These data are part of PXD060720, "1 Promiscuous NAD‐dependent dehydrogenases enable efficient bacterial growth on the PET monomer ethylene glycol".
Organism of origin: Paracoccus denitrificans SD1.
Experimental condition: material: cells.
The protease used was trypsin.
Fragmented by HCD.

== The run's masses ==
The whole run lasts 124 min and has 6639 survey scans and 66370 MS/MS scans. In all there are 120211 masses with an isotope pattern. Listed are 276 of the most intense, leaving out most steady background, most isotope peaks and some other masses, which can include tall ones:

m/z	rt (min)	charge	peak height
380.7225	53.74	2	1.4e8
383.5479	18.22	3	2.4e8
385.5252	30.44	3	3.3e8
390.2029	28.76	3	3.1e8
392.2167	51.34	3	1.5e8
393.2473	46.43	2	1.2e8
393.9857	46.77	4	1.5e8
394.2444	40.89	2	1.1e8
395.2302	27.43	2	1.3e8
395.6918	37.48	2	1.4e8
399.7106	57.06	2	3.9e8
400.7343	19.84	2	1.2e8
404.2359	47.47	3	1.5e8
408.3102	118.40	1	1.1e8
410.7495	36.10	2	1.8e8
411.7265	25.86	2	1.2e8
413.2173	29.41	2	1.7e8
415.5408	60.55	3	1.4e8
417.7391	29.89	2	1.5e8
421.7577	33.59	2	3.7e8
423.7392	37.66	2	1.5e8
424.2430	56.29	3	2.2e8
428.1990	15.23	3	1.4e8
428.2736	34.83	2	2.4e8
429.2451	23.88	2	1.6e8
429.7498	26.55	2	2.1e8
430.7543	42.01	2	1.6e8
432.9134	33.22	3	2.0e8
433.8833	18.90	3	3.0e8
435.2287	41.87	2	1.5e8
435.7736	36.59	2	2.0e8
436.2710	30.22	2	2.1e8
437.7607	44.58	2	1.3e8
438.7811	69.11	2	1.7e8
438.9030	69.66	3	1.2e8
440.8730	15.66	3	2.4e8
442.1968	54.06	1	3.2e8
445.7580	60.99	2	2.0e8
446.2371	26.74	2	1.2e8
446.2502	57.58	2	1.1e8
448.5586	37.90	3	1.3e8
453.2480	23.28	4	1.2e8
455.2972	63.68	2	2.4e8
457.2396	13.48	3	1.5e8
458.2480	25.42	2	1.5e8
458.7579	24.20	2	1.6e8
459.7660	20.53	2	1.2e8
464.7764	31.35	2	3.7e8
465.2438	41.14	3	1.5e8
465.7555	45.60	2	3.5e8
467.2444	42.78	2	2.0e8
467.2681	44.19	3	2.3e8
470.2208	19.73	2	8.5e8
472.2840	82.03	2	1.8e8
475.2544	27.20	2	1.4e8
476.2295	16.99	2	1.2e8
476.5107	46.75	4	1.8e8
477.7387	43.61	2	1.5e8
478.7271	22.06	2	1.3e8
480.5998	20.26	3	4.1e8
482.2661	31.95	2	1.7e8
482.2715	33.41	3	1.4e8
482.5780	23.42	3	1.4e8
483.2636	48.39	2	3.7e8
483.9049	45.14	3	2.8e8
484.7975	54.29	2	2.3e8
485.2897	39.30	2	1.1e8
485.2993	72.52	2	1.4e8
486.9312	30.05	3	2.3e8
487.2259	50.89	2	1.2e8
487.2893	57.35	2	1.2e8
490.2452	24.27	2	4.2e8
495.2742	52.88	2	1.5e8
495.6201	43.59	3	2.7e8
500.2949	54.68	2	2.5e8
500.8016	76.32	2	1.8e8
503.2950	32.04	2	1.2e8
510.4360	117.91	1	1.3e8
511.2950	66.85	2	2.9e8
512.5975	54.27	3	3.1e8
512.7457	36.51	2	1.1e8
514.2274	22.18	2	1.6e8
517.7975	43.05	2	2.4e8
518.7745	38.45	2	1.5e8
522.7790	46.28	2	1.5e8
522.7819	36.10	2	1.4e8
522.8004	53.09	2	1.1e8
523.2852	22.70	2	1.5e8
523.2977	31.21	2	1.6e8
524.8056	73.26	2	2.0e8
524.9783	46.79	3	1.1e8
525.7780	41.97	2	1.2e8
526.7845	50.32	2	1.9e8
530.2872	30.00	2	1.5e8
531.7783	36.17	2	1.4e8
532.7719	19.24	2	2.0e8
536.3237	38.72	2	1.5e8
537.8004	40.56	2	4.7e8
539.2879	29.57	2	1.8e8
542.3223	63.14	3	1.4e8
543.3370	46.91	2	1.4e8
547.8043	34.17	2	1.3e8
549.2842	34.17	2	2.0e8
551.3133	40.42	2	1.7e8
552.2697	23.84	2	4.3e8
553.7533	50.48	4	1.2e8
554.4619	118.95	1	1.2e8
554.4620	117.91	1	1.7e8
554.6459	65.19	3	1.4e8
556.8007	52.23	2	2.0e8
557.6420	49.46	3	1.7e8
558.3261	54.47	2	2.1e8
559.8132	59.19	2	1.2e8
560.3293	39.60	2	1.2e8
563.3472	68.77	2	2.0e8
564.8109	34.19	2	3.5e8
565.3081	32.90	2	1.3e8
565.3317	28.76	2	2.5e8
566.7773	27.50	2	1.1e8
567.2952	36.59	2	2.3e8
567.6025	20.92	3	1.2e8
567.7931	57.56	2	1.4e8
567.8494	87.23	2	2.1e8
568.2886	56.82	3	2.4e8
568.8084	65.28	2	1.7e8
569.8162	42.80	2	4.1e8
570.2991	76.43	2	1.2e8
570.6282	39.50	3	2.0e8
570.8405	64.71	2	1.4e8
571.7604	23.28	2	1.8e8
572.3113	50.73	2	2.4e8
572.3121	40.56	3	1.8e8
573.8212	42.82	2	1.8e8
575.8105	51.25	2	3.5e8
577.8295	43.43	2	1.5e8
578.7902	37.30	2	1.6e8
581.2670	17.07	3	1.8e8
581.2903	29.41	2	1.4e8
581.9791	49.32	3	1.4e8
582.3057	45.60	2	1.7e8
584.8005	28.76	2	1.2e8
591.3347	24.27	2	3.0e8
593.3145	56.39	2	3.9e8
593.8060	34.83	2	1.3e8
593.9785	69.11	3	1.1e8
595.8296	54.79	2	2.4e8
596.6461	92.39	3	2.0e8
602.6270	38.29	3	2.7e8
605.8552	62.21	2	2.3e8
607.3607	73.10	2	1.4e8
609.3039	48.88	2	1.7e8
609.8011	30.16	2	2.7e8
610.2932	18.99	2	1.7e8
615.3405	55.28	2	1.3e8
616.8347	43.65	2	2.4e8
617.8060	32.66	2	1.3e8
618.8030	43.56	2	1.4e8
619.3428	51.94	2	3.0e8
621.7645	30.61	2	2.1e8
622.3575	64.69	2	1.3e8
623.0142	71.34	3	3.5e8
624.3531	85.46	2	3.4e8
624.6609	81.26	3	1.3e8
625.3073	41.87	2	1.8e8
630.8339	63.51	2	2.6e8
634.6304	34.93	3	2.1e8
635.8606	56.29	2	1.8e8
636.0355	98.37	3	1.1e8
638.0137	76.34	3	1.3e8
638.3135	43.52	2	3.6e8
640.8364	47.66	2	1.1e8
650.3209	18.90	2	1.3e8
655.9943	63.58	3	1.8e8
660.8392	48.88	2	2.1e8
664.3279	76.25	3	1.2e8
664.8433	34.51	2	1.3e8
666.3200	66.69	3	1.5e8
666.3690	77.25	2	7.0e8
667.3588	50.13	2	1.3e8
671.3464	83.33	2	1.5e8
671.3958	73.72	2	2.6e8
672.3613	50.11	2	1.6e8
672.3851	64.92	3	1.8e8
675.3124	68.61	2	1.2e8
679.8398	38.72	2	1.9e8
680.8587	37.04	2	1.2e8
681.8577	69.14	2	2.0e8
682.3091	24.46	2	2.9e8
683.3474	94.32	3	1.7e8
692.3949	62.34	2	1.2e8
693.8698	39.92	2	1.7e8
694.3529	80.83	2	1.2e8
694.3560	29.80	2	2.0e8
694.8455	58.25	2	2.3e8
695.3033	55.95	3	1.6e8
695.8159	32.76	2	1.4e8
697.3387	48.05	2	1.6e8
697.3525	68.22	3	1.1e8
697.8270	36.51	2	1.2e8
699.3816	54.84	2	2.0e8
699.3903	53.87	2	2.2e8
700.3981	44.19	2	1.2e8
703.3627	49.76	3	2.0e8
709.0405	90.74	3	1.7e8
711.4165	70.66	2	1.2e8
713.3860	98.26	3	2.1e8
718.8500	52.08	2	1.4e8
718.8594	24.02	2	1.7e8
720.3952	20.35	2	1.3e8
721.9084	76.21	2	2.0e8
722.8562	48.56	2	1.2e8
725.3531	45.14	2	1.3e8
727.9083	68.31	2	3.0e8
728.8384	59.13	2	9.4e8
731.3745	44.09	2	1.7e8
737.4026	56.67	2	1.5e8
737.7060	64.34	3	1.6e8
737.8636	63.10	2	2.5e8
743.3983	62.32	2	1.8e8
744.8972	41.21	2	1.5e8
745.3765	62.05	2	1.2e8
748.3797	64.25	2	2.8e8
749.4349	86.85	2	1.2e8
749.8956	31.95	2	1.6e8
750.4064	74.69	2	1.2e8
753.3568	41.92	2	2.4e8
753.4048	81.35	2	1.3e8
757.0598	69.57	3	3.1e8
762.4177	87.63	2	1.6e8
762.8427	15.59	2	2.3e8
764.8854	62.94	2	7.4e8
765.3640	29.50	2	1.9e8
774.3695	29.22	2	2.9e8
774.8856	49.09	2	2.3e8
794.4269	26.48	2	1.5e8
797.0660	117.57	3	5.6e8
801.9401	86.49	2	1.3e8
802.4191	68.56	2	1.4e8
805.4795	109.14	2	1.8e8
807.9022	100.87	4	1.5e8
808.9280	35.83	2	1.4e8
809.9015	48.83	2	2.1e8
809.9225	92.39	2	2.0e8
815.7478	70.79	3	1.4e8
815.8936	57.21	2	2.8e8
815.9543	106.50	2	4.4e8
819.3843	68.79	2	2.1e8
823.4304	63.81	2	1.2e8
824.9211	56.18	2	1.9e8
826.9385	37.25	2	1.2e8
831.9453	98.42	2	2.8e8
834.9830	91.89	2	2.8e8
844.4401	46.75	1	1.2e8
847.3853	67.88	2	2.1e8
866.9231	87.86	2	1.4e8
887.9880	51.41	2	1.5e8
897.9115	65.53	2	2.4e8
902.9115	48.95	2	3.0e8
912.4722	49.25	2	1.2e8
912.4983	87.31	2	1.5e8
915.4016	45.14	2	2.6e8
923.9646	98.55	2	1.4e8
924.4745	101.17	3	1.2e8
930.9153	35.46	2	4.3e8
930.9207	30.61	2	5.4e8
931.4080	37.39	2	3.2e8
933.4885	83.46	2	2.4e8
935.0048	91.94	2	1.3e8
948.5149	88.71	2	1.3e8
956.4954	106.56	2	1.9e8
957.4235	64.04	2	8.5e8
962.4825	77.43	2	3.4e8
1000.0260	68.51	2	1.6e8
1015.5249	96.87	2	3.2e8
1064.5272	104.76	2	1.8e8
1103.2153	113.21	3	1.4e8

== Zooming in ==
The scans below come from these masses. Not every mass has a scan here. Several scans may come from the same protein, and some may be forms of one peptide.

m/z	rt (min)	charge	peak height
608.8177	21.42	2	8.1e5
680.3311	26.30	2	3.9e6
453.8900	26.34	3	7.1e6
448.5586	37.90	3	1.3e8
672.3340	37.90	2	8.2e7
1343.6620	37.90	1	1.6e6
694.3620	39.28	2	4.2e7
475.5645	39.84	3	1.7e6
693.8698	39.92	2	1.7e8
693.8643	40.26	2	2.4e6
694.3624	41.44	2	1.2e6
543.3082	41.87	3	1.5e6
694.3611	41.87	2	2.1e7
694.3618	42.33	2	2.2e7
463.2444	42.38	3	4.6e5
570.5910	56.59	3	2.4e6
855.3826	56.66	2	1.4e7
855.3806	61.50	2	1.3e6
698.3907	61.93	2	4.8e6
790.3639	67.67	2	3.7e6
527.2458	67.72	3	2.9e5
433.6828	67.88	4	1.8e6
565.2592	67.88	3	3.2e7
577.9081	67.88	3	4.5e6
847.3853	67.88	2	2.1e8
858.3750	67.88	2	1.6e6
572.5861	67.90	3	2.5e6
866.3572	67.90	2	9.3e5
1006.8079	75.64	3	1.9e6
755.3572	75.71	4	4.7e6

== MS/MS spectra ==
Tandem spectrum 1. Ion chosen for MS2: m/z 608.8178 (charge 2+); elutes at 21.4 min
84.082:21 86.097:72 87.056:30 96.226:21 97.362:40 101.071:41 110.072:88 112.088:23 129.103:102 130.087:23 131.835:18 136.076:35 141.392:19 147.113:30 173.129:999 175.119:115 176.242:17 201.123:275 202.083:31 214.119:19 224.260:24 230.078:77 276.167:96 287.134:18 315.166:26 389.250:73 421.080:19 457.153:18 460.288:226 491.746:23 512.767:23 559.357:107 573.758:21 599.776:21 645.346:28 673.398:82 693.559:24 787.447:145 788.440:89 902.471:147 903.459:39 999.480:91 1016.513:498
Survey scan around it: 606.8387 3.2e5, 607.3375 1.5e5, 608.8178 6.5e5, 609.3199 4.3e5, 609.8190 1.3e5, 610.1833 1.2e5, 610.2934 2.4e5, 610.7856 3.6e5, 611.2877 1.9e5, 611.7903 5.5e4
Possible identities:
1. TVNDNNVALTR, probability 0.99
From: Extracellular solute-binding protein, family 5 (Pden_1328, A1B1N9)
Annotation:
86.097  immonium L/I
87.056  immonium N
112.088  immonium R-NH3
173.129  a2
175.119  y1
201.123  b2
202.083  int(ND-CO)
214.119  int(VN)
230.078  int(ND)
276.167  y2
315.166  b3
389.250  y3
460.288  y4
559.357  y5
673.398  y6
787.447  y7
902.471  y8
999.480  y9-NH3
1016.513  y9

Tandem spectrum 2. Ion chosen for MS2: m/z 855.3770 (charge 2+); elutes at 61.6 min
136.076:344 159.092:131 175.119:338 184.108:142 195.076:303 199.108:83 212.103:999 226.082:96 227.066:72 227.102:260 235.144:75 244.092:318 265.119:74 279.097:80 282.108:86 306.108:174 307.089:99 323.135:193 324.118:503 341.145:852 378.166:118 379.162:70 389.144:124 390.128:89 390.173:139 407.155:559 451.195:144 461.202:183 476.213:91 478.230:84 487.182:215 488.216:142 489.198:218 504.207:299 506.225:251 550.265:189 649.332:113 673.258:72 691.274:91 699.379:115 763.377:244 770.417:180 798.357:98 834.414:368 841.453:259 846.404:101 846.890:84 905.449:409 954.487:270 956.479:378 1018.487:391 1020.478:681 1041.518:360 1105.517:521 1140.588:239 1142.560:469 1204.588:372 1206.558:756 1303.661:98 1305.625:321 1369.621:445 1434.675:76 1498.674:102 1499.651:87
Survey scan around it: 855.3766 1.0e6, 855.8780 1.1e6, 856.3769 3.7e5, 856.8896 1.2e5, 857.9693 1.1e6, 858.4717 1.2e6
Possible identities:
1. NPEYWDAANVVM[Oxidation]ER, probability 0.90
From: Extracellular solute-binding protein, family 5 (Pden_1328, A1B1N9)
Annotation:
136.076  immonium Y
159.092  immonium W
175.119  y1
184.108  a2
195.076  b2-NH3
199.108  int(PE-CO)
212.103  b2
227.102  int(PE)
323.135  b3-H2O
324.118  b3-NH3
341.145  b3
451.195  y3
476.213  a4
487.182  b4-NH3
504.207  b4
550.265  y4
649.332  y5
673.258  b5-NH3
691.274  int(PEYWD)
699.379  y6-CH4SO
763.377  y6
770.417  y7-CH4SO
798.357  y13^2+
834.414  y7
841.453  y8-CH4SO
905.449  y8
956.479  y9-CH4SO
1020.478  y9
1142.560  y10-CH4SO
1206.558  y10
1305.625  y11-CH4SO
1369.621  y11
1498.674  y12

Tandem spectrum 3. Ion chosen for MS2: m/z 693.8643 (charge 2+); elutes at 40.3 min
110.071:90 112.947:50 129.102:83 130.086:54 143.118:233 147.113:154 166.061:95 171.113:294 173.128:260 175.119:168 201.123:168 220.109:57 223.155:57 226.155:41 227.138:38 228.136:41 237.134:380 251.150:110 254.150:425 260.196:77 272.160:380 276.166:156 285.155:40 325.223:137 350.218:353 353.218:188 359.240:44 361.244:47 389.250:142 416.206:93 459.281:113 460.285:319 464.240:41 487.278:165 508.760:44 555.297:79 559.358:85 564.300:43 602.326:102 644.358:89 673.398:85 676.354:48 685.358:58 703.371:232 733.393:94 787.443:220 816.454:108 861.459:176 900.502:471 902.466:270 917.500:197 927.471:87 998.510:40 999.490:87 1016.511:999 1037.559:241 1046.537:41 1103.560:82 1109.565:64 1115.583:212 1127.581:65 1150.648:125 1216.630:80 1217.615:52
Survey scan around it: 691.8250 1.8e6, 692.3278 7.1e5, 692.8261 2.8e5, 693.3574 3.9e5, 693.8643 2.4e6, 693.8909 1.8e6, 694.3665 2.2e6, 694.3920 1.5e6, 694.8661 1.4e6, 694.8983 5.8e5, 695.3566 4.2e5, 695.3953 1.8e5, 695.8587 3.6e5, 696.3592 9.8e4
Against scan 1, this peptide measures about 170.09 Da heavier. Recurring here: scan 1's y2, y3, y4, y5, y6, y7, y8 and y9.
Possible identities:
1. GLTVNDNNVALTR, probability 0.90
From: Extracellular solute-binding protein, family 5 (Pden_1328, A1B1N9)
Annotation:
143.118  a2
171.113  b2
173.128  int(TV-CO)
175.119  y1
201.123  int(TV)
254.150  b3-H2O
272.160  b3
276.166  y2
285.155  int(NVA)
353.218  b4-H2O
389.250  y3
460.285  y4
508.760  y9^2+
559.358  y5
673.398  y6
685.358  prec-NH3^2+
787.443  y7
902.466  y8
999.490  y9-NH3
1016.511  y9
1115.583  y10
1216.630  y11

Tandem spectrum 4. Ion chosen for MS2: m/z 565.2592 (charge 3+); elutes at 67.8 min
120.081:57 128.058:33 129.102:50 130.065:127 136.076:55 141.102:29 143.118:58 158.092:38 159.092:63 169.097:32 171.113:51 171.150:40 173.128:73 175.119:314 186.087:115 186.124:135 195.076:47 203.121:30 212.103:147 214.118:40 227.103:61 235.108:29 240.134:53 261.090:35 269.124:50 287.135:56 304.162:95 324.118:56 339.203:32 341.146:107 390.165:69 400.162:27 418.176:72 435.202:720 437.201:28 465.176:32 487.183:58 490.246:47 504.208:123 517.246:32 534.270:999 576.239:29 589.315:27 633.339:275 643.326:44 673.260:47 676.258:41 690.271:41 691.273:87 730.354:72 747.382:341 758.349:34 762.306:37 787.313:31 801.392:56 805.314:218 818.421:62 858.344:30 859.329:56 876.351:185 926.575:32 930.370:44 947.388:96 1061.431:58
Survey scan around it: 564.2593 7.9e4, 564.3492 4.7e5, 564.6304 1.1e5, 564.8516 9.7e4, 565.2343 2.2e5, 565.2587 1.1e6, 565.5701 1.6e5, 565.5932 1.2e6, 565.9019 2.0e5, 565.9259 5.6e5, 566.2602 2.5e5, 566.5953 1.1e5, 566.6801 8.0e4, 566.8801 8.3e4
Relative to scan 2, this peptide measures about 15.98 Da lighter. Recurring here: that scan's b2, b3, b4 and y1. Moved by the same mass: that scan's y3 to 435.202, y4 to 534.270, y5 to 633.339, y6 to 747.382, y7 to 818.421.
Possible identities:
1. NPEYWDAANVVMER, probability 0.99
From: Extracellular solute-binding protein, family 5 (Pden_1328, A1B1N9)
Annotation:
136.076  immonium Y
158.092  y1-NH3
159.092  immonium W
175.119  y1
186.087  int(AN)
186.124  int(NV-CO)
195.076  b2-NH3
212.103  b2
214.118  int(NV)
227.103  int(PE)
261.090  int(ME)
287.135  y2-NH3
304.162  y2
324.118  b3-NH3
341.146  b3
390.165  int(PEY)
418.176  y3-NH3
435.202  y3
465.176  int(YWD)
487.183  b4-NH3
504.208  b4
517.246  y4-NH3
534.270  y4
633.339  y5
673.260  b5-NH3
691.273  int(PEYWD)
730.354  y6-NH3
747.382  y6
762.306  int(PEYWDA)
801.392  y7-NH3
805.314  b6
818.421  y7
858.344  b7-H2O
859.329  b7-NH3
876.351  b7
930.370  b8-NH3
947.388  b8
1061.431  b9

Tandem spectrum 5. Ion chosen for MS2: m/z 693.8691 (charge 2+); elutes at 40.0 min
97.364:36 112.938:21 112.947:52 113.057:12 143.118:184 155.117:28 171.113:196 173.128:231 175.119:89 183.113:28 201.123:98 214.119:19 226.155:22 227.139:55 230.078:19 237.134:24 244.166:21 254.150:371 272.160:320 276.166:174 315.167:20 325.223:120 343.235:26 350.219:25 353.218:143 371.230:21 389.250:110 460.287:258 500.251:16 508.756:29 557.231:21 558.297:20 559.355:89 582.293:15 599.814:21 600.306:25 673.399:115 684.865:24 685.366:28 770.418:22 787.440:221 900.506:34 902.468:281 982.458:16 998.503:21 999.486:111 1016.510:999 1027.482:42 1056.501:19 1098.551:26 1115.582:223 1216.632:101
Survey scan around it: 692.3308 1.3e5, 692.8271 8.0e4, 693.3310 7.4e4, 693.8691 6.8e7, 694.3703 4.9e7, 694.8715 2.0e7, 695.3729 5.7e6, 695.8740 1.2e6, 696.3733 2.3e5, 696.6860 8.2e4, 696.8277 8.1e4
Same precursor as scan 3 and at about the same time. Recurring here: that scan's y5, y6, y7, y8, y9, y9^2+, y10 and y11.
Possible identities:
1. GLTVNDNNVALTR, probability 0.99
From: Extracellular solute-binding protein, family 5 (Pden_1328, A1B1N9)
Annotation:
143.118  a2
171.113  b2
173.128  int(TV-CO)
175.119  y1
183.113  int(TV-H2O)
201.123  int(TV)
214.119  int(VN)
230.078  int(ND)
244.166  a3
254.150  b3-H2O
272.160  b3
276.166  y2
315.167  int(TVN)
343.235  a4
353.218  b4-H2O
371.230  b4
389.250  y3
460.287  y4
500.251  y9-NH3^2+
508.756  y9^2+
558.297  y10^2+
559.355  y5
582.293  b6-H2O
599.814  y11-H2O^2+
673.399  y6
684.865  prec-H2O^2+
685.366  prec-H2O^2+ isotope
770.418  y7-NH3
787.440  y7
902.468  y8
999.486  y9-NH3
1016.510  y9
1098.551  y10-NH3
1115.582  y10
1216.632  y11

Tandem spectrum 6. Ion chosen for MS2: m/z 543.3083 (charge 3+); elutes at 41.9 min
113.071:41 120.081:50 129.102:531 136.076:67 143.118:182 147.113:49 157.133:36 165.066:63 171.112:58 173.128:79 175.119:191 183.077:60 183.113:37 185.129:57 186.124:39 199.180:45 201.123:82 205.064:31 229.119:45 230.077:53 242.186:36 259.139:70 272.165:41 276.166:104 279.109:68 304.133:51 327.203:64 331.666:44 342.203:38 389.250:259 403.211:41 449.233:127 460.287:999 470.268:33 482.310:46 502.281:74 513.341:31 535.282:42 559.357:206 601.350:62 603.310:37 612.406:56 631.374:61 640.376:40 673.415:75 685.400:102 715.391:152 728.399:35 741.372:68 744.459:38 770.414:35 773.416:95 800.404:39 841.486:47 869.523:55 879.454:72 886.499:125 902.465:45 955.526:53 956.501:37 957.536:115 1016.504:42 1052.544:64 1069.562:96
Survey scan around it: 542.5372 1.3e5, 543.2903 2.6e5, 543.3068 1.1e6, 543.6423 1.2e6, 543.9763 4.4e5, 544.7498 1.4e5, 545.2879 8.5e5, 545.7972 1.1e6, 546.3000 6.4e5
Relative to scan 5, the neutral mass is about 241.18 Da heavier. The peaks in common include scan 5's y1, y2, y3, y4, y5, y8 and y9. Moved by the same mass: that scan's b3 to 513.341 (b5 here), b4 to 612.406 (b6 here).
Possible identities:
1. IKGLTVNDNNVALTR, probability 0.98
From: Extracellular solute-binding protein, family 5 (Pden_1328, A1B1N9)
Annotation:
143.118  int(GL-CO)
157.133  int(AL-CO)
171.112  int(GL)
173.128  int(TV-CO)
175.119  y1
183.113  int(TV-H2O)
185.129  int(AL)
186.124  y3-H2O^2+
201.123  int(TV)
230.077  int(ND)
242.186  b2
259.139  y2-NH3
276.166  y2
389.250  y3
460.287  y4
513.341  b5
535.282  b10^2+
559.357  y5
612.406  b6
770.414  y7-NH3
841.486  b8
902.465  y8
955.526  b9
1016.504  y9
1052.544  b10-NH3
1069.562  b10

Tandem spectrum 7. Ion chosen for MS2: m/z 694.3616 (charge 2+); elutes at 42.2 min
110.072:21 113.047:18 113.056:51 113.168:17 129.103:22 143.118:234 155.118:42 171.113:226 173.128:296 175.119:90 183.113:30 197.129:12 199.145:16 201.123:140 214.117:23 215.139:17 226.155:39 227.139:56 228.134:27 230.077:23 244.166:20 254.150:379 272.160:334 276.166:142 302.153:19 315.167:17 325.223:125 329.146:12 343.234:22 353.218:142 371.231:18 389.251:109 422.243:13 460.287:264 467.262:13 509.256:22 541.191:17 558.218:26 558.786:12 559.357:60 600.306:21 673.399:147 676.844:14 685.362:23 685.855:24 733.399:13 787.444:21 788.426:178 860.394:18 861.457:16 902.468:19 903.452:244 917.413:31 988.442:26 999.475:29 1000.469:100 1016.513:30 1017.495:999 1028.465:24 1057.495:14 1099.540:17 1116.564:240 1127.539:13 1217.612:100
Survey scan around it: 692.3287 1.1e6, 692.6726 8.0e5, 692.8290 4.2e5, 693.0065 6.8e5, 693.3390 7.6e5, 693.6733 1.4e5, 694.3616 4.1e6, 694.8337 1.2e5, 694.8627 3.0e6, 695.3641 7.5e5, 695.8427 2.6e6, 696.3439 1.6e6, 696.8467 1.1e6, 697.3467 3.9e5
Against scan 5, this peptide measures about 0.98 Da heavier. Recurring here: that scan's b3, b4, y1, y2, y3, y4, y5 and y6. Shifted by that mass, divided by the ion's charge: that scan's y7 to 788.426, y8 to 903.452, y9 to 1017.495, y9^2+ to 509.256, y10 to 1116.564.
Possible identities:
1. GLTVNDN[Deamidated]NVALTR, probability 0.98
From: Extracellular solute-binding protein, family 5 (Pden_1328, A1B1N9)
Annotation:
143.118  a2
171.113  b2
173.128  int(TV-CO)
175.119  y1
183.113  int(TV-H2O)
197.129  int(LT-H2O)
201.123  int(TV)
214.117  int(VN)
215.139  int(LT)
230.077  int(ND)
244.166  a3
254.150  b3-H2O
272.160  b3
276.166  y2
315.167  int(TVN)
329.146  int(VND)
343.234  a4
353.218  b4-H2O
371.231  b4
389.251  y3
460.287  y4
467.262  b5-H2O
509.256  y9^2+
558.786  y10^2+
559.357  y5
673.399  y6
685.362  prec-H2O^2+
685.855  prec-NH3^2+
788.426  y7
903.452  y8
999.475  b10
1000.469  y9-NH3
1017.495  y9
1099.540  y10-NH3
1116.564  y10
1217.612  y11

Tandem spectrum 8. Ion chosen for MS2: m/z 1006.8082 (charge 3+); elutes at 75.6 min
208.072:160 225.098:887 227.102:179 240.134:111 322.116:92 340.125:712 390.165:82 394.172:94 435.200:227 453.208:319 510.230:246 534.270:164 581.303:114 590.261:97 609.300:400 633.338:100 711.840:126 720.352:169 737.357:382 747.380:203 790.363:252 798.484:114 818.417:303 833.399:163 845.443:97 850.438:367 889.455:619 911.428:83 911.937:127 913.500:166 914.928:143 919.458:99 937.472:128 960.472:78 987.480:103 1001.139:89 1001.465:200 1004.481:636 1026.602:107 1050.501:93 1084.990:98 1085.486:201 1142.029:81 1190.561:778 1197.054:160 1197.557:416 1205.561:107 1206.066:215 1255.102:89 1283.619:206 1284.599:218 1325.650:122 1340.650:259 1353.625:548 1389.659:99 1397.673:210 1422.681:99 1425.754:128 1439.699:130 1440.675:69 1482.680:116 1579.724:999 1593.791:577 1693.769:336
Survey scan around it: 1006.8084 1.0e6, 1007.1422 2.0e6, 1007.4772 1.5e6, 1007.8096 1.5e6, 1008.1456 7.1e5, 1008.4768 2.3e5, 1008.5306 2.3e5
Relative to scan 4, this peptide measures about 1324.65 Da heavier. The peaks in common include that scan's y3, y4, y5, y6 and y7.
Possible identities:
1. SHDLGVQISMEKNPEYWDAANVVMER, probability 0.99
From: Extracellular solute-binding protein, family 5 (Pden_1328, A1B1N9)
Annotation:
225.098  b2
227.102  int(PE)
322.116  b3-H2O
340.125  b3
390.165  int(PEY)
435.200  y3
453.208  b4
510.230  b5
534.270  y4
581.303  a6
609.300  b6
633.338  y5
711.840  b13-NH3^2+
720.352  b13^2+
737.357  b7
747.380  y6
790.363  y13^2+
818.417  y7
833.399  b15^2+
850.438  b8
889.455  y8
911.428  y15^2+
911.937  y15^2+ isotope
914.928  b16^2+
919.458  b9-H2O
937.472  b9
1001.139  prec-NH3^3+
1001.465  prec-NH3^3+ isotope
1004.481  y9
1050.501  b10-H2O
1084.990  y18^2+
1085.486  y18^2+ isotope
1190.561  y10
1197.054  y20-NH3^2+
1197.557  b11
1205.561  y20^2+
1206.066  y20^2+ isotope
1255.102  y21^2+
1283.619  y22^2+
1325.650  b12
1353.625  y11
1397.673  y24^2+
1422.681  b13-NH3
1439.699  b13
1482.680  y12
1579.724  y13
1693.769  y14

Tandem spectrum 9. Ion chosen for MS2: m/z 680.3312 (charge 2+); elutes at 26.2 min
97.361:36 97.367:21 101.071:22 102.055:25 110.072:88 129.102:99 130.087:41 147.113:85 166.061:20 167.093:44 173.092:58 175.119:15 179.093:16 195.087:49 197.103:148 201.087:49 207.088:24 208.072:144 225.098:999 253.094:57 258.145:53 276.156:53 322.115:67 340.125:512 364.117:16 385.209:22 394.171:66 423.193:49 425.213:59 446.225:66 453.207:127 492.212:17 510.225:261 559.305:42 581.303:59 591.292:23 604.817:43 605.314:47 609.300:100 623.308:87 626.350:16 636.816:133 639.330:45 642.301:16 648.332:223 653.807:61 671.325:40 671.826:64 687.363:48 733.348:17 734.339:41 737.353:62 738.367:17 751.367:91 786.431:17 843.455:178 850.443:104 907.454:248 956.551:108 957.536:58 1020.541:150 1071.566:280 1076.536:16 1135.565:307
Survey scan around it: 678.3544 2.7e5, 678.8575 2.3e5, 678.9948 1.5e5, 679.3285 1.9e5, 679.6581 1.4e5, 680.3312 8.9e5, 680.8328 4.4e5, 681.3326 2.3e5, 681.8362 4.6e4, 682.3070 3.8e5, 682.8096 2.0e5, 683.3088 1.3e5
Against scan 8, this peptide measures about 1658.75 Da lighter. Recurring here: that scan's b2, b3, b4, b6, b7 and b8.
Possible identities:
1. SHDLGVQISM[Oxidation]EK, probability 0.99
From: Extracellular solute-binding protein, family 5 (Pden_1328, A1B1N9)
Annotation:
101.071  immonium Q
102.055  immonium E
110.072  immonium H
129.102  y1-H2O
130.087  y1-NH3
147.113  y1
197.103  a2
207.088  b2-H2O
225.098  b2
253.094  int(HD)
258.145  y2-H2O
276.156  y2
322.115  b3-H2O
340.125  b3
364.117  int(SM[Oxidation]E)
385.209  int(DLGV)
423.193  y3
425.213  a4
446.225  y4-CH4SO
453.207  b4
492.212  y4-H2O
559.305  y5-CH4SO
581.303  a6
591.292  b6-H2O
604.817  y11-CH4SO^2+
605.314  y11-CH4SO^2+ isotope
609.300  b6
623.308  y5
636.816  y11^2+
648.332  prec-CH4SO^2+
671.325  prec-H2O^2+
671.826  prec-NH3^2+
687.363  y6-CH4SO
733.348  y6-H2O
734.339  y6-NH3
737.353  b7
751.367  y6
786.431  y7-CH4SO
843.455  y8-CH4SO
850.443  b8
907.454  y8
1020.541  y9
1071.566  y10-CH4SO
1135.565  y10

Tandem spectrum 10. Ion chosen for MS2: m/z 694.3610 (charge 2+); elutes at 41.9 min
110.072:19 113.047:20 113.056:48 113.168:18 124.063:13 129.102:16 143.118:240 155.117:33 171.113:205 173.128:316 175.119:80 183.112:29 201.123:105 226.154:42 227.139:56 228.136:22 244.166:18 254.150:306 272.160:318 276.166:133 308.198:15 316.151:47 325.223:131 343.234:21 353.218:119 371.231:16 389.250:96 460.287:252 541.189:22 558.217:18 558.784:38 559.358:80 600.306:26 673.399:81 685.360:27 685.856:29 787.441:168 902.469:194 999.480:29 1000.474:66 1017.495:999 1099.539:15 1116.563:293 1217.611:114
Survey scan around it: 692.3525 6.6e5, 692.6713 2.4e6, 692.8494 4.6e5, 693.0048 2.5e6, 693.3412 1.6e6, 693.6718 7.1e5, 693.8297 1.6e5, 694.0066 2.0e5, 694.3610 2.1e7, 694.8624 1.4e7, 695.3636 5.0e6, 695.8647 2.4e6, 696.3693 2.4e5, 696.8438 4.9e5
Same precursor as scan 7 and at about the same time. A modification may sit on another residue here, which would move the fragments between the two sites. Shared peaks include that scan's y3, y4, y5, y6, y9, y10, y10^2+ and y11.
Possible identities:
1. GLTVN[Deamidated]DNNVALTR, probability 0.99
From: Extracellular solute-binding protein, family 5 (Pden_1328, A1B1N9)
Annotation:
143.118  a2
171.113  b2
173.128  int(TV-CO)
175.119  y1
183.112  int(TV-H2O)
201.123  int(TV)
244.166  a3
254.150  b3-H2O
272.160  b3
276.166  y2
316.151  int(TVN[Deamidated])
343.234  a4
353.218  b4-H2O
371.231  b4
389.250  y3
460.287  y4
558.784  y10^2+
559.358  y5
600.306  y11-H2O^2+
673.399  y6
685.360  prec-H2O^2+
685.856  prec-H2O^2+ isotope
787.441  y7
902.469  y8
999.480  b10
1000.474  y9-NH3
1017.495  y9
1099.539  y10-NH3
1116.563  y10
1217.611  y11

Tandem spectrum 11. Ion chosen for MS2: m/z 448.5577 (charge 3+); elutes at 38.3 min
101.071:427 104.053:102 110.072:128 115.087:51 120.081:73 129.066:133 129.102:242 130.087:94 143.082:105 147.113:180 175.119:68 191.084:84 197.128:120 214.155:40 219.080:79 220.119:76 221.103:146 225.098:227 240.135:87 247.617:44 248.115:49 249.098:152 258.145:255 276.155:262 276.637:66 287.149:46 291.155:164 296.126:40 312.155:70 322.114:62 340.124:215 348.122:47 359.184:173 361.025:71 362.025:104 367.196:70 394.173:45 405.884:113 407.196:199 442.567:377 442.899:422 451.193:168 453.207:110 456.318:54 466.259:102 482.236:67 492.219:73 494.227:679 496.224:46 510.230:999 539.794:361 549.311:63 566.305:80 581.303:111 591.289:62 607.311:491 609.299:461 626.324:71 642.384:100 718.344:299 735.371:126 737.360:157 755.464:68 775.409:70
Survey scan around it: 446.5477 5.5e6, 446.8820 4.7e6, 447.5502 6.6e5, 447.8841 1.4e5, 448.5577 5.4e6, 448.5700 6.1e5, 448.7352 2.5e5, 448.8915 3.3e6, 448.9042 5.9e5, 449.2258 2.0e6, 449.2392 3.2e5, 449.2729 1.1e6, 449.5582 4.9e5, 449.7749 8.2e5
Against scan 9, the neutral mass is about 16.00 Da lighter. Recurring here: that scan's b2, b3, b4, b6, b7, y1 and y2. Moved by the same mass: that scan's y3 to 407.196, y5 to 607.311, y6 to 735.371.
Possible identities:
1. SHDLGVQISMEK, probability 0.99
From: Extracellular solute-binding protein, family 5 (Pden_1328, A1B1N9)
Annotation:
101.071  immonium Q
104.053  immonium M
110.072  immonium H
129.102  y1-H2O
130.087  y1-NH3
147.113  y1
191.084  int(SM-CO)
219.080  int(SM)
225.098  b2
247.617  y4^2+
258.145  y2-H2O
276.155  y2
322.114  b3-H2O
340.124  b3
348.122  int(SME)
359.184  y6-H2O^2+
407.196  y3
453.207  b4
482.236  a5
492.219  b5-H2O
494.227  y4
510.230  b5
581.303  a6
591.289  b6-H2O
607.311  y5
609.299  b6
718.344  y6-NH3
735.371  y6
737.360  b7

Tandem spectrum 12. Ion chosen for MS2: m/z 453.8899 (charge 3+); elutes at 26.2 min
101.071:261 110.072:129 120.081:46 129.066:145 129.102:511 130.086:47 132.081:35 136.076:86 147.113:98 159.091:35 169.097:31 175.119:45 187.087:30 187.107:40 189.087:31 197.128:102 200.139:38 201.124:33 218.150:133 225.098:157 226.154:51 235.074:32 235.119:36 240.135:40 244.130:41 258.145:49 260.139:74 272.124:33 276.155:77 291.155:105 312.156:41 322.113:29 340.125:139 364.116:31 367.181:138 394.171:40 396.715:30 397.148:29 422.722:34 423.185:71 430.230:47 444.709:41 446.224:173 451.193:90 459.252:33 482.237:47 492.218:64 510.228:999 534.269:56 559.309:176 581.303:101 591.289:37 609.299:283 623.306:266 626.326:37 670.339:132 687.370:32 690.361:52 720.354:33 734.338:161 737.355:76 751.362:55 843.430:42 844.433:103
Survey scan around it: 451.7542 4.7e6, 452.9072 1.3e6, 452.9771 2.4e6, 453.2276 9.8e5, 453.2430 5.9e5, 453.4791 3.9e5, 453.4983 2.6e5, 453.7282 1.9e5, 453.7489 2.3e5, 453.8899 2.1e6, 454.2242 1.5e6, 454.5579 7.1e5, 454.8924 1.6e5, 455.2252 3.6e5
Same neutral mass as scan 9, at another charge and at about the same time. The peaks in common include scan 9's b3, b6, b7, y1, y2, y3, y5 and y6.
Possible identities:
1. SHDLGVQISM[Oxidation]EK, probability 0.99
From: Extracellular solute-binding protein, family 5 (Pden_1328, A1B1N9)
Annotation:
101.071  immonium Q
110.072  immonium H
129.102  y1-H2O
130.086  y1-NH3
147.113  y1
201.124  int(IS)
225.098  b2
235.074  int(SM[Oxidation])
258.145  y2-H2O
276.155  y2
312.156  y5^2+
322.113  b3-H2O
340.125  b3
364.116  int(SM[Oxidation]E)
367.181  y6-H2O^2+
423.185  y3
446.224  y4-CH4SO
482.237  a5
492.218  b5-H2O
510.228  b5
559.309  y5-CH4SO
581.303  a6
591.289  b6-H2O
609.299  b6
623.306  y5
687.370  y6-CH4SO
734.338  y6-NH3
737.355  b7
751.362  y6

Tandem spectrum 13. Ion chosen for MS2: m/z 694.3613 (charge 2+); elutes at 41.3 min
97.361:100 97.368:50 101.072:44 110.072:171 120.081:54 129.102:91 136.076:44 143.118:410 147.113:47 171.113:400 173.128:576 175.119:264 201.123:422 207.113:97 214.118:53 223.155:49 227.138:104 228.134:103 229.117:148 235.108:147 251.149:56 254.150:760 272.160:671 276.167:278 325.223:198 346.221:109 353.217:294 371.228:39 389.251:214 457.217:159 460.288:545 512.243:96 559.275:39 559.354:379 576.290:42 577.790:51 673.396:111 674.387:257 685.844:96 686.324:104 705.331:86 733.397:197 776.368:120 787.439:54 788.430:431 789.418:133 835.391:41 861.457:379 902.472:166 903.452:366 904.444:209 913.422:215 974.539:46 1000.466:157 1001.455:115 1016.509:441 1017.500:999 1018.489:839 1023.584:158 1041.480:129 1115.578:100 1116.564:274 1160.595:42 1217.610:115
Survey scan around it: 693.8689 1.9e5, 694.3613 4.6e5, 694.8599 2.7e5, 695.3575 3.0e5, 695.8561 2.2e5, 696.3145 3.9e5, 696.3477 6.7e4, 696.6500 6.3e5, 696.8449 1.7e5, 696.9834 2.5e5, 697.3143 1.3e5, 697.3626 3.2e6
Same precursor as scan 7. A modification may sit on another residue here, which would move the fragments between the two sites. Shared peaks include that scan's y3, y4, y5, y7, y8, y9, y10 and y11.
Possible identities:
1. GLTVNDNN[Deamidated]VALTR, probability 0.85
2. GLTVNDN[Deamidated]NVALTR, probability 0.10
The fragments leave the site open.
From: Extracellular solute-binding protein, family 5 (Pden_1328, A1B1N9)
Annotation, assuming the first:
143.118  a2
171.113  b2
173.128  int(TV-CO)
175.119  y1
201.123  int(TV)
214.118  int(VN)
254.150  b3-H2O
272.160  b3
276.167  y2
353.217  b4-H2O
371.228  b4
389.251  y3
460.288  y4
559.354  y5
674.387  y6
685.844  prec-NH3^2+
788.430  y7
903.452  y8
1000.466  y9-NH3
1017.500  y9
1116.564  y10
1217.610  y11

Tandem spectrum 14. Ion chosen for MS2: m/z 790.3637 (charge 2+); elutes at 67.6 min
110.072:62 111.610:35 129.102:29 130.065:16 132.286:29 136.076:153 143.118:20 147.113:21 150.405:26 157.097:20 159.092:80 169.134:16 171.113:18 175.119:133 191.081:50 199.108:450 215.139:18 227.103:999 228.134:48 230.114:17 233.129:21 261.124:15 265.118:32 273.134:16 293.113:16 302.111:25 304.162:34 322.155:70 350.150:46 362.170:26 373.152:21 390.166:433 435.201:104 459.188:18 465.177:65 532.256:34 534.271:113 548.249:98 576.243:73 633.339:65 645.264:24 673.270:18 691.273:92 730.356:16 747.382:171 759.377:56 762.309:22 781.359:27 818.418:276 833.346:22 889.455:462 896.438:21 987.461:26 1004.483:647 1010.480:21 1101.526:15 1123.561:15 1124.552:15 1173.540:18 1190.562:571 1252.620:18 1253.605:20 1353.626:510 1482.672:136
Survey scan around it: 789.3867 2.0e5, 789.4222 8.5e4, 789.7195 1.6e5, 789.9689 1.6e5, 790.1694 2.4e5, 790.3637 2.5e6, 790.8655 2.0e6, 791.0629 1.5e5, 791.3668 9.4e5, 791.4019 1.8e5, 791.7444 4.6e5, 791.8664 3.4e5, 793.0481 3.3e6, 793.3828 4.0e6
Compared with scan 4, this peptide measures about 114.04 Da lighter. Shared peaks include scan 4's y1, y2, y3, y4, y5, y6 and y7. Moved by the same mass: that scan's b3 to 227.103 (b2 here), b4 to 390.166 (b3 here), b6 to 691.273 (b5 here), b7 to 762.309 (b6 here), b8 to 833.346 (b7 here).
Possible identities:
1. PEYWDAANVVMER, probability 0.99
From: Extracellular solute-binding protein, family 5 (Pden_1328, A1B1N9)
Annotation:
136.076  immonium Y
159.092  immonium W
175.119  y1
199.108  a2
227.103  b2
265.118  int(EY-CO)
293.113  int(EY)
304.162  y2
322.155  int(YW-CO)
350.150  int(YW)
362.170  a3
373.152  int(WDA)
390.166  b3
435.201  y3
465.177  int(YWD)
534.271  y4
548.249  a4
576.243  b4
633.339  y5
691.273  b5
730.356  y6-NH3
747.382  y6
762.309  b6
781.359  prec-H2O^2+
818.418  y7
833.346  b7
889.455  y8
987.461  y9-NH3
1004.483  y9
1173.540  y10-NH3
1190.562  y10
1353.626  y11
1482.672  y12

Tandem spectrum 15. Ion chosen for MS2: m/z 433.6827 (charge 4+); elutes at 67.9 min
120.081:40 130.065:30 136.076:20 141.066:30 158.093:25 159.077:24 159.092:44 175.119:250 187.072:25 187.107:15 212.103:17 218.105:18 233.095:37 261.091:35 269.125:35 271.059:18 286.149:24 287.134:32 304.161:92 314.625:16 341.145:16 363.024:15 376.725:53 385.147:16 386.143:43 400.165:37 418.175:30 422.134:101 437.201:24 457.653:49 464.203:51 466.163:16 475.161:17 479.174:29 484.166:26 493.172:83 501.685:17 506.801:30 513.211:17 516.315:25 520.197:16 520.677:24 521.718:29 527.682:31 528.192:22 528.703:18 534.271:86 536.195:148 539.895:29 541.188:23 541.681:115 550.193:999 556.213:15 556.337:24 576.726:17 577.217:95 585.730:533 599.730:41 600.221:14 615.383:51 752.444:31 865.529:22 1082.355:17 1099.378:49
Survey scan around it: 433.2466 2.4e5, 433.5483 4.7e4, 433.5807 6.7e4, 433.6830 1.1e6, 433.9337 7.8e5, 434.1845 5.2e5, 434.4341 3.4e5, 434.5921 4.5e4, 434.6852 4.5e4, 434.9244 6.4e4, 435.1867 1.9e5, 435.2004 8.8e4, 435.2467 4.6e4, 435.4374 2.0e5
Against scan 4, the neutral mass is about 37.95 Da heavier. The peaks in common include scan 4's b2, b3, y1, y2 and y4. Shifted by that mass: that scan's b9 to 1099.378.
Possible identities:
1. NPEYWDAANVVMER plus a calcium ion in place of two protons (+37.947 Da), site not determined, probability 0.90
From: Extracellular solute-binding protein, family 5 (Pden_1328, A1B1N9)
Annotation:
136.076  immonium Y
158.093  y1-NH3
159.092  immonium W
175.119  y1
212.103  b2
218.105  y3^2+
286.149  y2-H2O
287.134  y2-NH3
304.161  y2
341.145  b3
418.175  y3-NH3
521.718  y9^2+
534.271  y4
1082.355  b9-NH3
1099.378  b9

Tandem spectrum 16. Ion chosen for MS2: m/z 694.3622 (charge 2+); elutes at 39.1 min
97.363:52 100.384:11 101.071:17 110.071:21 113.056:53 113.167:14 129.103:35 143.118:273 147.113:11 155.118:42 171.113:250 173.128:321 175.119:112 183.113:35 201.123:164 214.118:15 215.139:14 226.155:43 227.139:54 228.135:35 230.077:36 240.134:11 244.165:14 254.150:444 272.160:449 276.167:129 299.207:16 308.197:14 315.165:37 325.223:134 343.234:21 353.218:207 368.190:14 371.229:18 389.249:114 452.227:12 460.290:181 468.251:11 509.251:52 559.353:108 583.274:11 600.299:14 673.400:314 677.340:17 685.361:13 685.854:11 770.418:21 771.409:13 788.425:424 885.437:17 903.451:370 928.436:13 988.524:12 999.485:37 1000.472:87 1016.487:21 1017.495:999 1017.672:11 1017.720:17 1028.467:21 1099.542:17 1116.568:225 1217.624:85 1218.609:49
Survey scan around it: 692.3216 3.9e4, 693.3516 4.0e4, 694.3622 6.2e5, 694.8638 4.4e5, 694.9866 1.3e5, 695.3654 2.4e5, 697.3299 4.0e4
Same precursor as scan 7, but 3 min earlier. Shared peaks include scan 7's y5, y6, y7, y8, y9, y9^2+, y10 and y11.
Possible identities:
1. GLTVNDN[Deamidated]NVALTR, probability 0.98
From: Extracellular solute-binding protein, family 5 (Pden_1328, A1B1N9)
Annotation:
143.118  a2
171.113  b2
173.128  int(TV-CO)
175.119  y1
183.113  int(TV-H2O)
201.123  int(TV)
214.118  int(VN)
215.139  int(LT)
230.077  int(ND)
244.165  a3
254.150  b3-H2O
272.160  b3
276.167  y2
315.165  int(TVN)
343.234  a4
353.218  b4-H2O
371.229  b4
389.249  y3
452.227  y8^2+
460.290  y4
468.251  b5-NH3
509.251  y9^2+
559.353  y5
583.274  b6-NH3
600.299  b6
673.400  y6
685.361  prec-H2O^2+
685.854  prec-NH3^2+
770.418  y7-H2O
771.409  y7-NH3
788.425  y7
885.437  y8-H2O
903.451  y8
928.436  b9
999.485  b10
1000.472  y9-NH3
1017.495  y9
1099.542  y10-NH3
1116.568  y10
1217.624  y11

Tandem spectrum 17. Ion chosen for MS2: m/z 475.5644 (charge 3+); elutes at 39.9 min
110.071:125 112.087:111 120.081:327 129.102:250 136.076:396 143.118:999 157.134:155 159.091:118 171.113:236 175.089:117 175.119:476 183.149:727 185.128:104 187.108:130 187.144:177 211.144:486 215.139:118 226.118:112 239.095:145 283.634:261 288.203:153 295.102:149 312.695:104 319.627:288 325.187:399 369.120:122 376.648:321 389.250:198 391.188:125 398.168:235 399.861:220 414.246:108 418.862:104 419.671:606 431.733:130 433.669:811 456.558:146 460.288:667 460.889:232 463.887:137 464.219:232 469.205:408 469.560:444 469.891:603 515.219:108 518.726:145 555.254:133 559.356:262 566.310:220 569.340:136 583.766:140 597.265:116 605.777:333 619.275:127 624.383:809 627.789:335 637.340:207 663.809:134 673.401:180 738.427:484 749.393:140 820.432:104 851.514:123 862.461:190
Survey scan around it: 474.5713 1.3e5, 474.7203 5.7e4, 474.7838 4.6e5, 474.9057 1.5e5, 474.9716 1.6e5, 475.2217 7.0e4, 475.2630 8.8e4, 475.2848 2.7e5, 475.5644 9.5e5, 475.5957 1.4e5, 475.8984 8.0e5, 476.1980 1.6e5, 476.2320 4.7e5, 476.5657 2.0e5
Against scan 5, this peptide measures about 37.95 Da heavier. The peaks in common include that scan's b2, y1, y3, y4, y5 and y6.
Possible identities:
1. GLTVNDNNVALTR and a calcium ion in place of two protons (+37.947 Da), position not fixed by the fragments, probability 0.90
From: Extracellular solute-binding protein, family 5 (Pden_1328, A1B1N9)
Annotation:
112.087  immonium R-NH3
143.118  a2
171.113  b2
175.119  y1
389.250  y3
418.862  y11^3+
456.558  y12^3+
460.288  y4
469.560  prec-H2O^3+
469.891  prec-NH3^3+
518.726  y9-H2O^2+
559.356  y5
619.275  y11-NH3^2+
627.789  y11^2+
673.401  y6

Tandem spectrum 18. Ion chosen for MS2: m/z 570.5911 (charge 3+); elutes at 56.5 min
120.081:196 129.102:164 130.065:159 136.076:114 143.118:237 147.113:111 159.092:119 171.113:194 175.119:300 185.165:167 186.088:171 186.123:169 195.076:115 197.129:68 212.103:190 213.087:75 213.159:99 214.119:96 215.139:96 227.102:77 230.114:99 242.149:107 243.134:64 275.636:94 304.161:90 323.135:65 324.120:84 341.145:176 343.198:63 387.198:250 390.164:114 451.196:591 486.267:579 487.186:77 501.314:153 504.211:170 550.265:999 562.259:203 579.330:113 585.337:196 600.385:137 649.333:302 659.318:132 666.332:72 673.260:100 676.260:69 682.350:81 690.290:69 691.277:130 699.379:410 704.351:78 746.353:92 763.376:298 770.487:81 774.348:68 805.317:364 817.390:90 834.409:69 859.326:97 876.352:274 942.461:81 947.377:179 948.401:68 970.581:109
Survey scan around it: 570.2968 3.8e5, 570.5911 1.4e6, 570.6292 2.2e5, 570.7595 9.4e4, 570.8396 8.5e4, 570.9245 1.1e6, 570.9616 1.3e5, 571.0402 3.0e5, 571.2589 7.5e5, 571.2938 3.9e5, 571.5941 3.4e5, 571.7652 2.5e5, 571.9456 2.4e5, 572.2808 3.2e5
Same neutral mass as scan 2, in a different charge state, but 5 min earlier. Shared peaks include that scan's b3, b4, y1, y3, y4, y5, y6 and y7.
Possible identities:
1. NPEYWDAANVVM[Oxidation]ER, probability 0.99
From: Extracellular solute-binding protein, family 5 (Pden_1328, A1B1N9)
Annotation:
136.076  immonium Y
159.092  immonium W
175.119  y1
186.088  int(AN)
186.123  int(NV-CO)
195.076  b2-NH3
212.103  b2
214.119  int(NV)
227.102  int(PE)
275.636  y4^2+
304.161  y2
323.135  b3-H2O
324.120  b3-NH3
341.145  b3
387.198  y3-CH4SO
390.164  int(PEY)
451.196  y3
486.267  y4-CH4SO
487.186  b4-NH3
504.211  b4
550.265  y4
585.337  y5-CH4SO
649.333  y5
673.260  b5-NH3
690.290  b5
691.277  int(PEYWD)
699.379  y6-CH4SO
746.353  y6-NH3
763.376  y6
805.317  b6
817.390  y7-NH3
834.409  y7
859.326  b7-NH3
876.352  b7

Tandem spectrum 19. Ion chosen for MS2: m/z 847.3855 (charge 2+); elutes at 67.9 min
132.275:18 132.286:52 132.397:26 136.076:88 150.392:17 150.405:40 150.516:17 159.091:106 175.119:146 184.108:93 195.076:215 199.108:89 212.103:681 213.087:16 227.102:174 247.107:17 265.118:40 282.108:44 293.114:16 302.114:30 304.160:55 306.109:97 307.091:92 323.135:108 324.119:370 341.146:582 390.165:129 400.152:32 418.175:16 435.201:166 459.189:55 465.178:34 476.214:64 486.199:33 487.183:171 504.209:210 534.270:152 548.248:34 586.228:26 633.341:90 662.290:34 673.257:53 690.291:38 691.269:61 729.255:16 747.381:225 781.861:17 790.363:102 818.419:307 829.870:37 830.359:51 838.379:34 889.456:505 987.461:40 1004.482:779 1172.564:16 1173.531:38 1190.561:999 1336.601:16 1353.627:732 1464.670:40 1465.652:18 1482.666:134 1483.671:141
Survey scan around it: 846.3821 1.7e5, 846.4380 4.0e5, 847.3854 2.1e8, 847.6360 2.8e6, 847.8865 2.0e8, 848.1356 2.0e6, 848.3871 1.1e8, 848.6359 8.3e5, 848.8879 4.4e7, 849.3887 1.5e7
The same neutral mass as scan 4, at another charge and at about the same time. Recurring here: scan 4's b4, y1, y2, y3, y4, y5, y6 and y7.
Possible identities:
1. NPEYWDAANVVMER, probability 0.99
From: Extracellular solute-binding protein, family 5 (Pden_1328, A1B1N9)
Annotation:
136.076  immonium Y
159.091  immonium W
175.119  y1
184.108  a2
195.076  b2-NH3
199.108  int(PE-CO)
212.103  b2
227.102  int(PE)
265.118  int(EY-CO)
293.114  int(EY)
302.114  int(WD)
304.160  y2
323.135  b3-H2O
324.119  b3-NH3
341.146  b3
390.165  int(PEY)
418.175  y3-NH3
435.201  y3
465.178  int(YWD)
476.214  a4
486.199  b4-H2O
487.183  b4-NH3
504.209  b4
534.270  y4
633.341  y5
662.290  a5
673.257  b5-NH3
690.291  b5
691.269  int(PEYWD)
747.381  y6
790.363  y13^2+
818.419  y7
838.379  prec-H2O^2+
889.456  y8
987.461  y9-NH3
1004.482  y9
1173.531  y10-NH3
1190.561  y10
1336.601  y11-NH3
1353.627  y11
1464.670  y12-H2O
1465.652  y12-NH3
1482.666  y12
1483.671  y12 isotope

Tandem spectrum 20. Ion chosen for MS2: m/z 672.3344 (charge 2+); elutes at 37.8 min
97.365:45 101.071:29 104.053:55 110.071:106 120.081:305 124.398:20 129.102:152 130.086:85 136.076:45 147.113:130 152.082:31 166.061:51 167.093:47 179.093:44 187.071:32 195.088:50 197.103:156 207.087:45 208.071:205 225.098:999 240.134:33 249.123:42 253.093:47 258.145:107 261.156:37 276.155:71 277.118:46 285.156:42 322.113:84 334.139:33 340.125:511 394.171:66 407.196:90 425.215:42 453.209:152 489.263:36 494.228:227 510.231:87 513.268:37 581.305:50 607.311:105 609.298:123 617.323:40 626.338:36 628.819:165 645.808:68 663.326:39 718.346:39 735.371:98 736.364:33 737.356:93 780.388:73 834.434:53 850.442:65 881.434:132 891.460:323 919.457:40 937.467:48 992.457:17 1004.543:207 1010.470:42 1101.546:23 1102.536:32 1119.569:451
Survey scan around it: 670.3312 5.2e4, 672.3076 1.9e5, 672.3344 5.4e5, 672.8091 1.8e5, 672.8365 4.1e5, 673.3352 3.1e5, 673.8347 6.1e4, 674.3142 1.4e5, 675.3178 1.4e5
The same neutral mass as scan 11, in a different charge state. The peaks in common include that scan's b6, b7, y1, y2, y3, y4, y5 and y6.
Possible identities:
1. SHDLGVQISMEK, probability 0.99
From: Extracellular solute-binding protein, family 5 (Pden_1328, A1B1N9)
Annotation:
101.071  immonium Q
104.053  immonium M
110.071  immonium H
129.102  y1-H2O
130.086  y1-NH3
147.113  y1
197.103  a2
207.087  b2-H2O
225.098  b2
253.093  int(HD)
258.145  y2-H2O
276.155  y2
285.156  int(GVQ)
322.113  b3-H2O
340.125  b3
407.196  y3
425.215  a4
453.209  b4
494.228  y4
510.231  b5
581.305  a6
607.311  y5
609.298  b6
628.819  y11^2+
663.326  prec-H2O^2+
718.346  y6-NH3
735.371  y6
737.356  b7
834.434  y7
850.442  b8
891.460  y8
919.457  b9-H2O
937.467  b9
1004.543  y9
1102.536  y10-NH3
1119.569  y10

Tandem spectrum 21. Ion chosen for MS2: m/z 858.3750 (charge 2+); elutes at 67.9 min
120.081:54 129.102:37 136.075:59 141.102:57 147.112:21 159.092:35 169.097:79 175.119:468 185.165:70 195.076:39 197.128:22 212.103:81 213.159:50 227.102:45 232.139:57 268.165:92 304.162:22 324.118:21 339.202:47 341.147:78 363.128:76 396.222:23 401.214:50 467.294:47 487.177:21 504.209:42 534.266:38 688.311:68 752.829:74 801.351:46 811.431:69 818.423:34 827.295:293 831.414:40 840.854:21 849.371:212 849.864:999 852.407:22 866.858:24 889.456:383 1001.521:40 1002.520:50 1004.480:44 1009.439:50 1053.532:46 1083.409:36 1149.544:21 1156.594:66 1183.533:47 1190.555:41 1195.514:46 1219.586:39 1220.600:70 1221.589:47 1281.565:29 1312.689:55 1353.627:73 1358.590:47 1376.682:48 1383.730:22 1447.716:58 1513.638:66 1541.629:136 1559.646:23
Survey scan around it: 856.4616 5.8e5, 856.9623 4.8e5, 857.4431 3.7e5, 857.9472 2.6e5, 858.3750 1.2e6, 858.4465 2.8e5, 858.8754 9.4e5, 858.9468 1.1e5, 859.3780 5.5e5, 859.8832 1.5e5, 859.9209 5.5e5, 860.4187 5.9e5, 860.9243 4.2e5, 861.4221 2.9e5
Relative to scan 19, the neutral mass is about 21.98 Da heavier. The peaks in common include that scan's y1, y2, y4, y7, y8, y9, y10 and y11. Moved by the same mass, divided by the ion's charge: scan 19's b3 to 363.128, y13^2+ to 801.351.
Possible identities:
1. NPEYWDAANVVMER and a sodium ion in place of a proton (+21.982 Da), position not fixed by the fragments, probability 0.90
From: Extracellular solute-binding protein, family 5 (Pden_1328, A1B1N9)
Annotation:
136.075  immonium Y
159.092  immonium W
175.119  y1
195.076  b2-NH3
212.103  b2
304.162  y2
363.128  b3
534.266  y4
752.829  y12^2+
801.351  y13^2+
818.423  y7
827.295  b6
849.371  prec-H2O^2+
849.864  prec-NH3^2+
889.456  y8
1004.480  y9
1083.409  b9
1190.555  y10
1281.565  b11
1353.627  y11
1513.638  a13
1541.629  b13

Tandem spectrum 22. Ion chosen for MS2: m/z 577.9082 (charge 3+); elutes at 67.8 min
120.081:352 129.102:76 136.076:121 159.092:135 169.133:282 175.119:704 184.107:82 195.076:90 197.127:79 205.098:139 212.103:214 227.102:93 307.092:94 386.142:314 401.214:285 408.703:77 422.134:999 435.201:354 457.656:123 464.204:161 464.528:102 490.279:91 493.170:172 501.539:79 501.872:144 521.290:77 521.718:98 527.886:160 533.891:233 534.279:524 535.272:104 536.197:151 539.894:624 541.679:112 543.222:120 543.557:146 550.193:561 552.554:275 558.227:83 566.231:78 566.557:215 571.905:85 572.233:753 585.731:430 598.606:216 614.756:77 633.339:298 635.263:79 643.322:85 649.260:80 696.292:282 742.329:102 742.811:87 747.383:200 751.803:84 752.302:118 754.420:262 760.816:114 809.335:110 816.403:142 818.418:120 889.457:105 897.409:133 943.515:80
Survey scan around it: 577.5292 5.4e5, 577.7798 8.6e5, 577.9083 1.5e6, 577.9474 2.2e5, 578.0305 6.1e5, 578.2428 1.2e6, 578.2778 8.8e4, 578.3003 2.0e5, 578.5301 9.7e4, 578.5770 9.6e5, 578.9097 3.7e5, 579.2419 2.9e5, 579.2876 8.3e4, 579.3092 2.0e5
Same neutral mass as scan 15, at another charge and at about the same time. Shared peaks include that scan's b2, y1 and y9^2+.
Possible identities:
1. NPEYWDAANVVMER with a calcium ion in place of two protons (+37.947 Da); the site is not settled, probability 0.90
From: Extracellular solute-binding protein, family 5 (Pden_1328, A1B1N9)
Annotation:
136.076  immonium Y
159.092  immonium W
175.119  y1
184.107  a2
195.076  b2-NH3
212.103  b2
435.201  y3
464.528  y11^3+
521.718  y9^2+
539.894  y13^3+
571.905  prec-H2O^3+
572.233  prec-NH3^3+
614.756  y10^2+
633.339  y5
696.292  y11^2+
747.383  y6
751.803  y12-H2O^2+
752.302  y12-NH3^2+
760.816  y12^2+
809.335  y13^2+
818.418  y7
889.457  y8

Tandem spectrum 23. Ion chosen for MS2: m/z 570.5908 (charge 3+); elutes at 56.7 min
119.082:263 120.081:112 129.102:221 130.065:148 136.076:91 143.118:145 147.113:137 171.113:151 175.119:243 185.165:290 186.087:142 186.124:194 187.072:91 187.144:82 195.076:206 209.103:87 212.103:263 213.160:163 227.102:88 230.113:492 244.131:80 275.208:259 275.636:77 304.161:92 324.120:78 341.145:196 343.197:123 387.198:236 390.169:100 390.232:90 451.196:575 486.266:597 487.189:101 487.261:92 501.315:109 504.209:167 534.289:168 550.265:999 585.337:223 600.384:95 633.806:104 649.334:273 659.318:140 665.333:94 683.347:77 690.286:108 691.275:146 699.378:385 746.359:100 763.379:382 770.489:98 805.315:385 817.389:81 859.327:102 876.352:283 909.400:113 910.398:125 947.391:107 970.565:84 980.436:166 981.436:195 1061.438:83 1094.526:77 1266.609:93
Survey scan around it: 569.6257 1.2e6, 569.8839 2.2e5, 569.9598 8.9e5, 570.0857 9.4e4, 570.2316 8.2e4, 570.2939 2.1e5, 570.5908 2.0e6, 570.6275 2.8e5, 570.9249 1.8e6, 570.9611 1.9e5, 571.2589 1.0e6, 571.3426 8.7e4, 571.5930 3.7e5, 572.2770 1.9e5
The same precursor as scan 18 and at about the same time. Recurring here: that scan's b7, y1, y2, y3, y4, y4^2+, y5 and y6.
Possible identities:
1. NPEYWDAANVVM[Oxidation]ER, probability 0.99
From: Extracellular solute-binding protein, family 5 (Pden_1328, A1B1N9)
Annotation:
136.076  immonium Y
175.119  y1
186.087  int(AN)
187.072  int(DA)
195.076  b2-NH3
212.103  b2
227.102  int(PE)
275.636  y4^2+
304.161  y2
324.120  b3-NH3
341.145  b3
387.198  y3-CH4SO
390.169  int(PEY)
451.196  y3
486.266  y4-CH4SO
504.209  b4
550.265  y4
585.337  y5-CH4SO
649.334  y5
690.286  b5
691.275  int(PEYWD)
699.378  y6-CH4SO
763.379  y6
805.315  b6
817.389  y7-NH3
859.327  b7-NH3
876.352  b7
947.391  b8
1061.438  b9

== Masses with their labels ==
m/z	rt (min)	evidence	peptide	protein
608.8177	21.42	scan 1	TVNDNNVALTR	Extracellular solute-binding protein, family 5 (A1B1N9)
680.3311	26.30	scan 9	SHDLGVQISM[Oxidation]EK	Extracellular solute-binding protein, family 5 (A1B1N9)
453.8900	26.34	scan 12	SHDLGVQISM[Oxidation]EK	Extracellular solute-binding protein, family 5 (A1B1N9)
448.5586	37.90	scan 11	SHDLGVQISMEK	Extracellular solute-binding protein, family 5 (A1B1N9)
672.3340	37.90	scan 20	SHDLGVQISMEK	Extracellular solute-binding protein, family 5 (A1B1N9)
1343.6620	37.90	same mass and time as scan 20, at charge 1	SHDLGVQISMEK	Extracellular solute-binding protein, family 5 (A1B1N9)
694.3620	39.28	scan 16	GLTVNDN[Deamidated]NVALTR	Extracellular solute-binding protein, family 5 (A1B1N9)
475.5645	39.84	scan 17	GLTVNDNNVALTR, carrying a calcium ion in place of two protons (+37.947 Da) at an undetermined site	Extracellular solute-binding protein, family 5 (A1B1N9)
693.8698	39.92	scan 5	GLTVNDNNVALTR	Extracellular solute-binding protein, family 5 (A1B1N9)
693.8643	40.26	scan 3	GLTVNDNNVALTR	Extracellular solute-binding protein, family 5 (A1B1N9)
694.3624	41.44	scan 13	GLTVNDNN[Deamidated]VALTR (site uncertain)	Extracellular solute-binding protein, family 5 (A1B1N9)
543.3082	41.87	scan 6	IKGLTVNDNNVALTR	Extracellular solute-binding protein, family 5 (A1B1N9)
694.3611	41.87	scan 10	GLTVN[Deamidated]DNNVALTR	Extracellular solute-binding protein, family 5 (A1B1N9)
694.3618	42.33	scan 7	GLTVNDN[Deamidated]NVALTR	Extracellular solute-binding protein, family 5 (A1B1N9)
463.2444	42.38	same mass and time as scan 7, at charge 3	GLTVNDN[Deamidated]NVALTR	Extracellular solute-binding protein, family 5 (A1B1N9)
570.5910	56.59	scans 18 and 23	NPEYWDAANVVM[Oxidation]ER	Extracellular solute-binding protein, family 5 (A1B1N9)
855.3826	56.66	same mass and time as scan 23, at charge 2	NPEYWDAANVVM[Oxidation]ER	Extracellular solute-binding protein, family 5 (A1B1N9)
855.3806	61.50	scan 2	NPEYWDAANVVM[Oxidation]ER	Extracellular solute-binding protein, family 5 (A1B1N9)
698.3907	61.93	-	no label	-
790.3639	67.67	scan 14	PEYWDAANVVMER	Extracellular solute-binding protein, family 5 (A1B1N9)
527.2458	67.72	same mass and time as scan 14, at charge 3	PEYWDAANVVMER	Extracellular solute-binding protein, family 5 (A1B1N9)
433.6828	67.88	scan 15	NPEYWDAANVVMER with a calcium ion in place of two protons (+37.947 Da) (unlocalised)	Extracellular solute-binding protein, family 5 (A1B1N9)
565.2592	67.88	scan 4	NPEYWDAANVVMER	Extracellular solute-binding protein, family 5 (A1B1N9)
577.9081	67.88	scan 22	NPEYWDAANVVMER with a calcium ion in place of two protons (+37.947 Da); the site is not settled	Extracellular solute-binding protein, family 5 (A1B1N9)
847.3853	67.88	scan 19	NPEYWDAANVVMER	Extracellular solute-binding protein, family 5 (A1B1N9)
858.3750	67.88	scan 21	NPEYWDAANVVMER and a sodium ion in place of a proton (+21.982 Da), position not fixed by the fragments	Extracellular solute-binding protein, family 5 (A1B1N9)
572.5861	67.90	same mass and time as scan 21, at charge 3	NPEYWDAANVVMER plus a sodium ion in place of a proton (+21.982 Da), site not determined	Extracellular solute-binding protein, family 5 (A1B1N9)
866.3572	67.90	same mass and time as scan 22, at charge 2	NPEYWDAANVVMER + a calcium ion in place of two protons (+37.947 Da) (site open)	Extracellular solute-binding protein, family 5 (A1B1N9)
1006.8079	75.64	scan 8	SHDLGVQISMEKNPEYWDAANVVMER	Extracellular solute-binding protein, family 5 (A1B1N9)
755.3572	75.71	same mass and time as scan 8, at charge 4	SHDLGVQISMEKNPEYWDAANVVMER	Extracellular solute-binding protein, family 5 (A1B1N9)

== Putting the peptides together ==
- Scans 1, 2, 3, 4, 5, 6, 7, 8, 9, 10, 11, 12, 13, 14, 15, 16, 17, 18, 19, 20, 21, 22 and 23: 7 peptides of Extracellular solute-binding protein, family 5 (Pden_1328, A1B1N9). These scans cover residues 216-256 of its 534 residues.